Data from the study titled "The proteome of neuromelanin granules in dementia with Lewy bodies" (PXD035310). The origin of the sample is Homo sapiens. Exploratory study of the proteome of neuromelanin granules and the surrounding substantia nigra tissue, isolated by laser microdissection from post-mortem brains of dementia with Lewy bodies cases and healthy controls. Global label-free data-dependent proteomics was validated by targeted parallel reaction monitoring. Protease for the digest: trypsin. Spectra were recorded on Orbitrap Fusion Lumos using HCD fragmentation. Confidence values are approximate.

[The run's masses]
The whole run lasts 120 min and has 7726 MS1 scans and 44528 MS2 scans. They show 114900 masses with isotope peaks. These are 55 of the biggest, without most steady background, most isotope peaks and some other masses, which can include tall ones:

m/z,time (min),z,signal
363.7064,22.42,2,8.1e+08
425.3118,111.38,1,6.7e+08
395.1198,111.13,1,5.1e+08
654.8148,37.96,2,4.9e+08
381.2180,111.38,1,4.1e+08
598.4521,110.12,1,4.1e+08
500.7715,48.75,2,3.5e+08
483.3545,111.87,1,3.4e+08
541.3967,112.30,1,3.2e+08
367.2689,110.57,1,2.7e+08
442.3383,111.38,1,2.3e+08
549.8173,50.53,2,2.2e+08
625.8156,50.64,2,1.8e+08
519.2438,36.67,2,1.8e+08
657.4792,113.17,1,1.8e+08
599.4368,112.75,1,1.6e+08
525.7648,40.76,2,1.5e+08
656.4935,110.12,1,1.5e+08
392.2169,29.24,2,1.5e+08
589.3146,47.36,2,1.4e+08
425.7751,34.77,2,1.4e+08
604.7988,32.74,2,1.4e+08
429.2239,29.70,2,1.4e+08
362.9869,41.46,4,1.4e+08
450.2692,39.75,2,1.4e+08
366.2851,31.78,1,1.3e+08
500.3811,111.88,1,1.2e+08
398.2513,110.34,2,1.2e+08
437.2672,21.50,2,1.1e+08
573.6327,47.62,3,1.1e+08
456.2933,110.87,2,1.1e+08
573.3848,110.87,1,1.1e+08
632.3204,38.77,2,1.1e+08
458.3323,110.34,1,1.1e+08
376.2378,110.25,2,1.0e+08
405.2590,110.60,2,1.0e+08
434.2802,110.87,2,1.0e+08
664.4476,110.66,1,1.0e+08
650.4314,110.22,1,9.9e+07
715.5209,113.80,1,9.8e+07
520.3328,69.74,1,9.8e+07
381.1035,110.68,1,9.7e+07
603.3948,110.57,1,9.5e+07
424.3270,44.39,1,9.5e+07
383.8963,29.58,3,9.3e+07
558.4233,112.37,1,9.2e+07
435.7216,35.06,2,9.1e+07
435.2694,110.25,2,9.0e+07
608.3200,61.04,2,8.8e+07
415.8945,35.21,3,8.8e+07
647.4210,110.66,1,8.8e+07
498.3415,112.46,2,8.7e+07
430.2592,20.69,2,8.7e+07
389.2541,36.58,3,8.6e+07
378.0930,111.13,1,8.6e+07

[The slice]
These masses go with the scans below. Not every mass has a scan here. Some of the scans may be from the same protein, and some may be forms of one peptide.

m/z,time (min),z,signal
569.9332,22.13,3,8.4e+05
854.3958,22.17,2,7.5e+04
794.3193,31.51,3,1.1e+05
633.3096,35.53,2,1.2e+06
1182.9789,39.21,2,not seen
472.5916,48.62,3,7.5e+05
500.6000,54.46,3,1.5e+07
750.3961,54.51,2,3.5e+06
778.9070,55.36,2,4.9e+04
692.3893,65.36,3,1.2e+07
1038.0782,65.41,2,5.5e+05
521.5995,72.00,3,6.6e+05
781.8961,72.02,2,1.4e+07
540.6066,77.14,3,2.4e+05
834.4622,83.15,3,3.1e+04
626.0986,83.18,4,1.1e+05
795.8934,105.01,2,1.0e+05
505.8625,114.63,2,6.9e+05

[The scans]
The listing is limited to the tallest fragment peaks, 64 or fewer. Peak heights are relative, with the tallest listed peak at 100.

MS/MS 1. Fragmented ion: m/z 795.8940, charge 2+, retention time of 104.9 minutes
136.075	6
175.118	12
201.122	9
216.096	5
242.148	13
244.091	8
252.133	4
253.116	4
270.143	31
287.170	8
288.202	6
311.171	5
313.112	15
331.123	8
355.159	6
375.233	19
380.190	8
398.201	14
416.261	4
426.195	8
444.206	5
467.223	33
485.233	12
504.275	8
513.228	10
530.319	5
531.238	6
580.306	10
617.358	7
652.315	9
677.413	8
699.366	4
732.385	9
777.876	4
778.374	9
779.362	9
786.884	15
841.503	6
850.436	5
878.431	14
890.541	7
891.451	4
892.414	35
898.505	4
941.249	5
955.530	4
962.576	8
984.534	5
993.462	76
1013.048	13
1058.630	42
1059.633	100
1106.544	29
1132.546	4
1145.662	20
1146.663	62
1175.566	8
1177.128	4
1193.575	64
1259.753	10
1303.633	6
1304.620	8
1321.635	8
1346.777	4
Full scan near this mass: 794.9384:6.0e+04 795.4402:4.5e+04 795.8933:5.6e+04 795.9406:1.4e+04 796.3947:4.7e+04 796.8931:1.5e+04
Marked peaks:
175.118,y1 +R
288.202,y2 +L
375.233,y3 +S
504.275,y4 +E
617.358,y5 +L
732.385,y6 +D
892.414,y7 +C[Carbamidomethyl]
993.462,y8 +T
1106.544,y9 +L
1193.575,y10 +S
1321.635,y11 +Q
270.143,b2 +[Formyl]-QL
398.201,b3 +Q
485.233,b4 +S
699.366,b6 +LT
1175.566,y10-H2O
1303.633,y11-H2O
1304.620,y11-NH3
652.315,y11-H2O^2+
252.133,b2-H2O
253.116,b2-NH3
380.190,b3-H2O
467.223,b4-H2O
580.306,b5-H2O
242.148,a2
786.884,p-H2O^2+
201.122,internal SL
216.096,internal QS
Proposed peptide: [Formyl]-QLQSLTC[Carbamidomethyl]DLESLR, 0.80

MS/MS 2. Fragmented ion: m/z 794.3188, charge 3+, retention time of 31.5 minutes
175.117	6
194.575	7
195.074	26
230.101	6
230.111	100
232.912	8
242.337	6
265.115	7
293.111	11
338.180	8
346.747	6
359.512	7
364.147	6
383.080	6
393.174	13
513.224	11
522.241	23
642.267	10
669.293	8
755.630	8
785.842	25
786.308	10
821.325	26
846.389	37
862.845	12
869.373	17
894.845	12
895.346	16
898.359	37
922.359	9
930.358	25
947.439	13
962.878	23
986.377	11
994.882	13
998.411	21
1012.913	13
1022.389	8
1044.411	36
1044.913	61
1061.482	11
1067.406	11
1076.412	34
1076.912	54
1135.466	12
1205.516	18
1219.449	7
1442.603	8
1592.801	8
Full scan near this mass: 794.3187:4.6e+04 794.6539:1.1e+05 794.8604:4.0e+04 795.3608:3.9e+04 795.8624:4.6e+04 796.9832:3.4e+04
Marked peaks:
175.117,y1 +R
338.180,y2 +Y
669.293,y4 +EW[Oxidation]
869.373,y6 +AE
998.411,y7 +E
1135.466,y8 +H
894.845,y14^2+
930.358,y15^2+ +A
994.882,y16^2+ +E
1076.412,y17^2+ +Y
230.111,b2 +TQ
393.174,b3 +Y
1022.389,b17^2+
522.241,y3-H2O
986.377,y16-NH3^2+
1067.406,y17-H2O^2+
364.147,internal YEA
895.346,y14^2+ M+1
1076.912,y17^2+ M+1
Proposed peptide: TQYEAMASSNM[Dioxidation]HEAEEW[Oxidation]YR, 0.40

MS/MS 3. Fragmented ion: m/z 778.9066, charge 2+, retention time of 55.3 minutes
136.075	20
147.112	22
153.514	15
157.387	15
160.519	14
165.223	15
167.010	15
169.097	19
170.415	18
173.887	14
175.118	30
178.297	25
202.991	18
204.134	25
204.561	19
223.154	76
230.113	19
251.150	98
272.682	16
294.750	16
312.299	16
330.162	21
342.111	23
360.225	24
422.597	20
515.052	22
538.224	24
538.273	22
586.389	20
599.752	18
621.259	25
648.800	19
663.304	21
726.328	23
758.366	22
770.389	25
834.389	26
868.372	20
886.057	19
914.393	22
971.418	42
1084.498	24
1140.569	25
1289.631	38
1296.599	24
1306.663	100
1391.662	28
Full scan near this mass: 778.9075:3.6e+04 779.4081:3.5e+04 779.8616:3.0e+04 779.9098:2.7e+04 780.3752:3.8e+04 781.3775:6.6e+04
Marked peaks:
147.112,y1 +K
360.225,y3 +NV
586.389,y5 +LL
1306.663,y10
251.150,b2 +HL
971.418,b7
1084.498,b8 +L
1289.631,y10-NH3
223.154,a2
770.389,p-NH3^2+
136.075,immonium Y
Proposed peptide: HLQEYQD[Carbamidomethyl]LLNVK, 0.20 / HLQE[Carbamidomethyl]YQDLLNVK, 0.20
The site of the modification is ambiguous.

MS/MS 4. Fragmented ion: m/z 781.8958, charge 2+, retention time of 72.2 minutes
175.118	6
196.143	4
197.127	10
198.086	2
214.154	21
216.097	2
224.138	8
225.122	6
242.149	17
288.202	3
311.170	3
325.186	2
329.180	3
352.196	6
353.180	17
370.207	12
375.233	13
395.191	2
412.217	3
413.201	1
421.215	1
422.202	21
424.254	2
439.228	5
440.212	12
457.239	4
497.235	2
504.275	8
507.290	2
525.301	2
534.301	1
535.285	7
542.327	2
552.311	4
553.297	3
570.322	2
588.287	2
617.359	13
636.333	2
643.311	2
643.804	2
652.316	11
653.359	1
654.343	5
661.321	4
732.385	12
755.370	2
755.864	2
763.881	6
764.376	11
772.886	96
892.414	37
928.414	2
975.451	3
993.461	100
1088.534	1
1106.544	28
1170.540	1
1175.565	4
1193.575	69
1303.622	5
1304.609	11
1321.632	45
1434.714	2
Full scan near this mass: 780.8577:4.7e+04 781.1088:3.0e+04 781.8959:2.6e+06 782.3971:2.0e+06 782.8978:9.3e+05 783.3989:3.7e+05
Marked peaks:
175.118,y1 +R
288.202,y2 +L
375.233,y3 +S
504.275,y4 +E
617.359,y5 +L
732.385,y6 +D
892.414,y7 +C[Carbamidomethyl]
993.461,y8 +T
497.235,y8^2+
1106.544,y9 +L
1193.575,y10 +S
1321.632,y11 +Q
661.321,y11^2+
1434.714,y12 +L
242.149,b2 +QL
370.207,b3 +Q
457.239,b4 +S
570.322,b5 +L
975.451,y8-H2O
1088.534,y9-H2O
1175.565,y10-H2O
588.287,y10-H2O^2+
1303.622,y11-H2O
1304.609,y11-NH3
652.316,y11-H2O^2+
224.138,b2-H2O
225.122,b2-NH3
352.196,b3-H2O
353.180,b3-NH3
439.228,b4-H2O
440.212,b4-NH3
552.311,b5-H2O
553.297,b5-NH3
653.359,b6-H2O
654.343,b6-NH3
928.414,b8-H2O
1170.540,b10-H2O
214.154,a2
542.327,a5
772.886,p-H2O^2+
198.086,internal QS-H2O
216.097,internal QS
311.170,internal LQS-H2O
329.180,internal LQS
Proposed peptide: QLQSLTC[Carbamidomethyl]DLESLR, 0.99

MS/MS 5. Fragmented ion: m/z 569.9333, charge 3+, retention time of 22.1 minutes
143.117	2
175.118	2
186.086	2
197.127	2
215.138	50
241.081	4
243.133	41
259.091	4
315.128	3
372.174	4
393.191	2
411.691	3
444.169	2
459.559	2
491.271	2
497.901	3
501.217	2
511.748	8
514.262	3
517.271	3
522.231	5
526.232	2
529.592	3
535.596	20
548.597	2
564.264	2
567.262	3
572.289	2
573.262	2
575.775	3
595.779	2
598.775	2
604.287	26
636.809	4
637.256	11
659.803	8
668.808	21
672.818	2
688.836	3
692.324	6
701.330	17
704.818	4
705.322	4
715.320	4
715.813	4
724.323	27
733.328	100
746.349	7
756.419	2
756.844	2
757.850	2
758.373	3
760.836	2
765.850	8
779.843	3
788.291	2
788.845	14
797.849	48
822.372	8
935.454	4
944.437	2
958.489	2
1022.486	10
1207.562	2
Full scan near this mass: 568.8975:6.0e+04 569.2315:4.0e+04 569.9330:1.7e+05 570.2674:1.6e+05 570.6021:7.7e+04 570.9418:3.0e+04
Marked peaks:
175.118,y1 +R
393.191,y3 +M[Oxidation]A
522.231,y4 +E
637.256,y5 +D
822.372,y6 +K[Carbamidomethyl]
411.691,y6^2+
935.454,y7 +L
1022.486,y8 +S
511.748,y8^2+
575.775,y9^2+ +Q
1207.562,y10 +G
604.287,y10^2+
668.808,y11^2+ +E
733.328,y12^2+ +E
797.849,y13^2+ +E
243.133,b2 +LE
372.174,b3 +E
501.217,b4 +E
573.262,y5-CH4SO
758.373,y6-CH4SO
958.489,y8-CH4SO
567.262,y9-NH3^2+
572.289,y10-CH4SO^2+
595.779,y10-NH3^2+
636.809,y11-CH4SO^2+
659.803,y11-H2O^2+
701.330,y12-CH4SO^2+
724.323,y12-H2O^2+
765.850,y13-CH4SO^2+
788.845,y13-H2O^2+
215.138,a2
548.597,p-CH4SO^3+
186.086,internal GQ
241.081,internal EE-H2O
259.091,internal EE
315.128,internal EGQ
444.169,internal EEGQ
Proposed peptide: LEEEGQSLK[Carbamidomethyl]DEM[Oxidation]AR, 0.90

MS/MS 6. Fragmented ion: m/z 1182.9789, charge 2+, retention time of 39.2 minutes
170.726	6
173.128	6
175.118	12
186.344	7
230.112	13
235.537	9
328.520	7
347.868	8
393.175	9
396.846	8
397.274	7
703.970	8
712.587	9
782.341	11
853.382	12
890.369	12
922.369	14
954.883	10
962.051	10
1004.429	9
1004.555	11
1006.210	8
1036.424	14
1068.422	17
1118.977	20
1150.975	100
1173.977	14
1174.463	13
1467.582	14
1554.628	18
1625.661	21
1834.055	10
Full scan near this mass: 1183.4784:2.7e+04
Marked peaks:
175.118,y1 +R
782.341,y5
853.382,y6 +A
1467.582,y11
1554.628,y12 +S
1625.661,y13 +A
922.369,y15^2+ +AM[Oxidation]
1068.422,y17^2+ +YE
230.112,b2 +TQ
393.175,b3 +Y
890.369,y15-CH4SO^2+
1036.424,y17-CH4SO^2+
1150.975,p-CH4SO^2+
1173.977,p-H2O^2+
1174.463,p-NH3^2+
Proposed peptide: TQYEAM[Oxidation]ASSNM[Oxidation]HEAEEWYR, 0.99

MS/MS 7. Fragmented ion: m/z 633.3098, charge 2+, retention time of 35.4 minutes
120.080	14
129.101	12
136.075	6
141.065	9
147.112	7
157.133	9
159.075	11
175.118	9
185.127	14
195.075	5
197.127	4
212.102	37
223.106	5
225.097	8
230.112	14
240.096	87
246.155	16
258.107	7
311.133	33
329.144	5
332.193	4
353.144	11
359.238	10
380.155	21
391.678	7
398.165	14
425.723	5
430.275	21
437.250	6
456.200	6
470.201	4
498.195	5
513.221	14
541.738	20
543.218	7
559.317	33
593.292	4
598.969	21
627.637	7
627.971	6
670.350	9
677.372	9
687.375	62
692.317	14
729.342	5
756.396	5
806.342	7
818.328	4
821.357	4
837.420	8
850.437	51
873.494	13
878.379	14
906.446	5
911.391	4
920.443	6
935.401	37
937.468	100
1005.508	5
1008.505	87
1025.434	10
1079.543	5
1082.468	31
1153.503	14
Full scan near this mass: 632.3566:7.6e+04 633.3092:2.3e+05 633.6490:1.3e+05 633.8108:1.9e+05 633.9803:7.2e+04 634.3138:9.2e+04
Marked peaks:
175.118,y1 +R
246.155,y2 +A
359.238,y3 +L
430.275,y4 +A
559.317,y5 +E
687.375,y6 +Q
850.437,y7 +Y
425.723,y7^2+
937.468,y8 +S
1008.505,y9 +A
1079.543,y10 +A
258.107,b2 +[Carbamidomethyl]-EA
329.144,b3 +A
670.350,y6-NH3
920.443,y8-NH3
240.096,b2-H2O
311.133,b3-H2O
398.165,b4-H2O
818.328,b7-H2O
159.075,a1
230.112,a2
157.133,internal AL-CO
185.127,internal AL
136.075,immonium Y
Proposed peptide: [Carbamidomethyl]-EAASYQEALAR, 0.45 / E[Carbamidomethyl]AASYQEALAR, 0.40
The site of the modification is ambiguous.

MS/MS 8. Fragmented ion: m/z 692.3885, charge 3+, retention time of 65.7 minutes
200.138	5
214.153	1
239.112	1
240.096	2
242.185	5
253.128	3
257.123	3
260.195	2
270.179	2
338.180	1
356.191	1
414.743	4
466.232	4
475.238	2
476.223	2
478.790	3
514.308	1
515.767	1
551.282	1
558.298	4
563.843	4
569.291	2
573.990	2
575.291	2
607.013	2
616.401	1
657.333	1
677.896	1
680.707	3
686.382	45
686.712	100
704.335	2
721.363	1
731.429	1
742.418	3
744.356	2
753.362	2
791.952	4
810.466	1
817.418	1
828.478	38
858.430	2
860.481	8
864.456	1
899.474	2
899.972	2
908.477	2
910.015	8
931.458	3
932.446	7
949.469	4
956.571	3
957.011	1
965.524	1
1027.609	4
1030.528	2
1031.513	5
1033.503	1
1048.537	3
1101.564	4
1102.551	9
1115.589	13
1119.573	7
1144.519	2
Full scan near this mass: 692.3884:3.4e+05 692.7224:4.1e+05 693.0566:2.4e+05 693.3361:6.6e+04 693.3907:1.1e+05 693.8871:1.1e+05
Marked peaks:
260.195,y2 +LK
616.401,y6
731.429,y7 +D
828.478,y8 +P
414.743,y8^2+
956.571,y9 +K
478.790,y9^2+
1027.609,y10 +A
514.308,y10^2+
563.843,y11^2+ +V
677.896,y13^2+ +LD
742.418,y14^2+ +E
791.952,y15^2+ +V
860.481,y16^2+ +H
573.990,y16^3+
910.015,y17^2+ +V
607.013,y17^3+
257.123,b2 +QQ
356.191,b3 +V
721.363,b6 +HVE
949.469,b8 +LD
475.238,b8^2+
1048.537,b9 +V
1119.573,b10 +A
908.477,b17^2+
242.185,y2-H2O
810.466,y8-H2O
965.524,y18-NH3^2+
239.112,b2-H2O
240.096,b2-NH3
338.180,b3-H2O
476.223,b4-NH3
575.291,b5-NH3
704.335,b6-NH3
817.418,b7-NH3
931.458,b8-H2O
932.446,b8-NH3
466.232,b8-H2O^2+
1030.528,b9-H2O
1031.513,b9-NH3
515.767,b9-H2O^2+
1101.564,b10-H2O
1102.551,b10-NH3
551.282,b10-H2O^2+
899.474,b17-H2O^2+
899.972,b17-NH3^2+
686.382,p-H2O^3+
686.712,p-NH3^3+
200.138,internal AK
569.291,internal PDLTAA
Proposed peptide: QQVHVELDVAKPDLTAALK, 0.99

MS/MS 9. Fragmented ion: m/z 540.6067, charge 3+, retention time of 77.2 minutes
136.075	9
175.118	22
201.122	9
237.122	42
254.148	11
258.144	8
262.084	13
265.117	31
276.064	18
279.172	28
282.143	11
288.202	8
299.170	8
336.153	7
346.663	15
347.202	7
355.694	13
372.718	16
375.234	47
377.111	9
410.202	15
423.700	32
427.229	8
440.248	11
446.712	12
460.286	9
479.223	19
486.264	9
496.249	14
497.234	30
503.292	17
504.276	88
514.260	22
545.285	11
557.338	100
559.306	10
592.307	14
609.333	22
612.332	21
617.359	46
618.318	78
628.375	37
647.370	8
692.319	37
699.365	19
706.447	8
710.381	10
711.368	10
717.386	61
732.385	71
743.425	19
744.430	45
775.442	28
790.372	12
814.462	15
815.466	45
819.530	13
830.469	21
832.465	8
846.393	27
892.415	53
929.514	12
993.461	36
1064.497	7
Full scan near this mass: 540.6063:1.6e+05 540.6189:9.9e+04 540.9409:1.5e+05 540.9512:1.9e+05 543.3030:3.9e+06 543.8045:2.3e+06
Compared with scan 4, this peptide measures about 57.02 Da heavier. Shared peaks include that scan's y2, y3, y4, y5, y6, y7, y8 and y8^2+. Shifted by that mass: that scan's b2 to 299.170, b3 to 427.229, b4 to 514.260.
Marked peaks:
175.118,y1 +R
288.202,y2 +L
375.234,y3 +S
504.276,y4 +E
617.359,y5 +L
732.385,y6 +D
892.415,y7 +C[Carbamidomethyl]
446.712,y7^2+
993.461,y8 +T
497.234,y8^2+
299.170,b2 +[Carbamidomethyl]-QL
427.229,b3 +Q
514.260,b4 +S
486.264,y4-H2O
282.143,b2-NH3
410.202,b3-NH3
496.249,b4-H2O
609.333,b5-H2O
710.381,b6-H2O
711.368,b6-NH3
377.111,internal TC[Carbamidomethyl]D
Proposed peptide: [Carbamidomethyl]-QLQSLTC[Carbamidomethyl]DLESLR, 0.60

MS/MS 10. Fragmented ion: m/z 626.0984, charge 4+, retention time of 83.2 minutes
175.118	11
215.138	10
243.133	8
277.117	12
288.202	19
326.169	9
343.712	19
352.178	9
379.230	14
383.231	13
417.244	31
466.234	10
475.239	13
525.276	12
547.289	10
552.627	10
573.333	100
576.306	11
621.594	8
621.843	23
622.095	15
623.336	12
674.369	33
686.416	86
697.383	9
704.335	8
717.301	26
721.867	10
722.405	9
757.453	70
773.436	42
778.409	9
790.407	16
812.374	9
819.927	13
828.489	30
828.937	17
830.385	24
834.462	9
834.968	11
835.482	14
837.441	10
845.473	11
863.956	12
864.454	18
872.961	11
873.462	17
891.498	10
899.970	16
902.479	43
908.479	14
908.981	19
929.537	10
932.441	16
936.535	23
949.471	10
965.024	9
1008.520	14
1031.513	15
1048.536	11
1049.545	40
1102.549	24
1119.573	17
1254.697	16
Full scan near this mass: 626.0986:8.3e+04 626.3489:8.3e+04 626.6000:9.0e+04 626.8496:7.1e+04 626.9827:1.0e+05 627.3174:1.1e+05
Compared with scan 8, this peptide measures about 426.22 Da heavier. The peaks in common include scan 8's b8, b8^2+, b9, b10 and b17^2+. Shifted by that mass: scan 8's y2 to 686.416 (y5 here), y8 to 1254.697 (y11 here).
Marked peaks:
175.118,y1 +R
288.202,y2 +I
417.244,y3 +E
573.333,y4 +K[Formyl]
686.416,y5 +L
343.712,y5^2+
757.453,y6 +A
379.230,y6^2+
828.489,y7 +A
929.537,y8 +T
1254.697,y11 +PDL
834.462,y15^2+
949.471,b8
475.239,b8^2+
1048.536,b9 +V
1119.573,b10 +A
837.441,b15^2+
872.961,b16^2+ +A
908.479,b17^2+ +A
965.024,b18^2+ +L
704.335,b6-NH3
352.178,b6-H2O^2+
932.441,b8-NH3
466.234,b8-H2O^2+
1031.513,b9-NH3
1102.549,b10-NH3
721.867,b13-NH3^2+
778.409,b14-NH3^2+
828.937,b15-NH3^2+
863.956,b16-H2O^2+
864.454,b16-NH3^2+
899.970,b17-NH3^2+
621.594,p-H2O^4+
621.843,p-NH3^4+
215.138,internal LT
243.133,internal EL
326.169,internal PDL
622.095,p-NH3^4+ M+1
834.968,y15^2+ M+1
873.462,b16^2+ M+1
908.981,b17^2+ M+1
Proposed peptide: QQVHVELDVAKPDLTAALK[Formyl]EIR, 0.90

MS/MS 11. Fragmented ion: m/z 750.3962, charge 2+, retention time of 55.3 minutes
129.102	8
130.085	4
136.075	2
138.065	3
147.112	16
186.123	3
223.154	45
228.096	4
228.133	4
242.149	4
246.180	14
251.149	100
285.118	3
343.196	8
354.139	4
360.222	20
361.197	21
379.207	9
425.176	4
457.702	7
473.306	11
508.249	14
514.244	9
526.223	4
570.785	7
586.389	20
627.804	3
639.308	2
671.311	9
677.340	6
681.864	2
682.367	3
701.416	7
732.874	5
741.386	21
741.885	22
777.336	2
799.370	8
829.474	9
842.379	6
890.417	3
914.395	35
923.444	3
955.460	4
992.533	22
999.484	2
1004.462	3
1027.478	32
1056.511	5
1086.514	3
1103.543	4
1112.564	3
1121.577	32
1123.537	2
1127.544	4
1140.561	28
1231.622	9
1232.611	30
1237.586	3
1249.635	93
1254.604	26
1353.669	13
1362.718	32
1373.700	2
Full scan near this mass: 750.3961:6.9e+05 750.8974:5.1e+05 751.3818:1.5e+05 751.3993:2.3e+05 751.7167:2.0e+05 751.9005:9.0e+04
Marked peaks:
147.112,y1 +K
246.180,y2 +V
360.222,y3 +N
473.306,y4 +L
586.389,y5 +L
701.416,y6 +D
829.474,y7 +Q
992.533,y8 +Y
1121.577,y9 +E
1249.635,y10 +Q
1362.718,y11 +L
681.864,y11^2+
251.149,b2 +HL
379.207,b3 +Q
508.249,b4 +E
671.311,b5 +Y
799.370,b6 +Q
914.395,b7 +D
457.702,b7^2+
1027.478,b8 +L
514.244,b8^2+
1140.561,b9 +L
570.785,b9^2+
1254.604,b10 +N
627.804,b10^2+
1353.669,b11 +V
677.340,b11^2+
129.102,y1-H2O
130.085,y1-NH3
343.196,y3-NH3
1231.622,y10-H2O
1232.611,y10-NH3
361.197,b3-H2O
1123.537,b9-NH3
1237.586,b10-NH3
223.154,a2
999.484,a8
1112.564,a9
741.386,p-H2O^2+
741.885,p-NH3^2+
228.133,internal LN
242.149,internal LQ
136.075,immonium Y
682.367,y11^2+ M+1
Proposed peptide: HLQEYQDLLNVK, 0.99

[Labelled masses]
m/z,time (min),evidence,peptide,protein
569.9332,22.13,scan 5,LEEEGQSLK[Carbamidomethyl]DEM[Oxidation]AR,GFAP
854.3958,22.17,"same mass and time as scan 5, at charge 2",LEEEGQSLK[Carbamidomethyl]DEM[Oxidation]AR,GFAP
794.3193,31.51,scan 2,TQYEAMASSNM[Dioxidation]HEAEEW[Oxidation]YR (only a guess),"GFAP, if the peptide is right"
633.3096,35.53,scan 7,[Carbamidomethyl]-EAASYQEALAR (site uncertain),GFAP
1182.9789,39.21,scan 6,TQYEAM[Oxidation]ASSNM[Oxidation]HEAEEWYR,GFAP
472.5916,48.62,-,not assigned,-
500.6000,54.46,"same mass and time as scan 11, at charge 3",HLQEYQDLLNVK,GFAP
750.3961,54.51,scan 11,HLQEYQDLLNVK,GFAP
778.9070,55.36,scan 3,HLQEYQD[Carbamidomethyl]LLNVK (only a guess),"GFAP, if the peptide is right"
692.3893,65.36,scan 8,QQVHVELDVAKPDLTAALK,GFAP
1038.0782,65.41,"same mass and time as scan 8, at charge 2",QQVHVELDVAKPDLTAALK,GFAP
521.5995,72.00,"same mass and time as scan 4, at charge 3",QLQSLTC[Carbamidomethyl]DLESLR,GFAP
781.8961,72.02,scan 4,QLQSLTC[Carbamidomethyl]DLESLR,GFAP
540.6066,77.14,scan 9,[Carbamidomethyl]-QLQSLTC[Carbamidomethyl]DLESLR (uncertain),"GFAP, if the peptide is right"
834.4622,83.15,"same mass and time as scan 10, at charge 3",QQVHVELDVAKPDLTAALK[Formyl]EIR,GFAP
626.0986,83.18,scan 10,QQVHVELDVAKPDLTAALK[Formyl]EIR,GFAP
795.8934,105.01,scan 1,[Formyl]-QLQSLTC[Carbamidomethyl]DLESLR (uncertain),"GFAP, if the peptide is right"
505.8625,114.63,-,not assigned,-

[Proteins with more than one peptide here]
- Scans 4, 5, 6, 7, 8, 10 and 11: 7 peptides of Glial fibrillary acidic protein (GFAP, P14136). These scans cover residues 218-258, 288-300 and 320-356 of its 432 residues. Scans 1, 2, 3 and 9 may belong here too.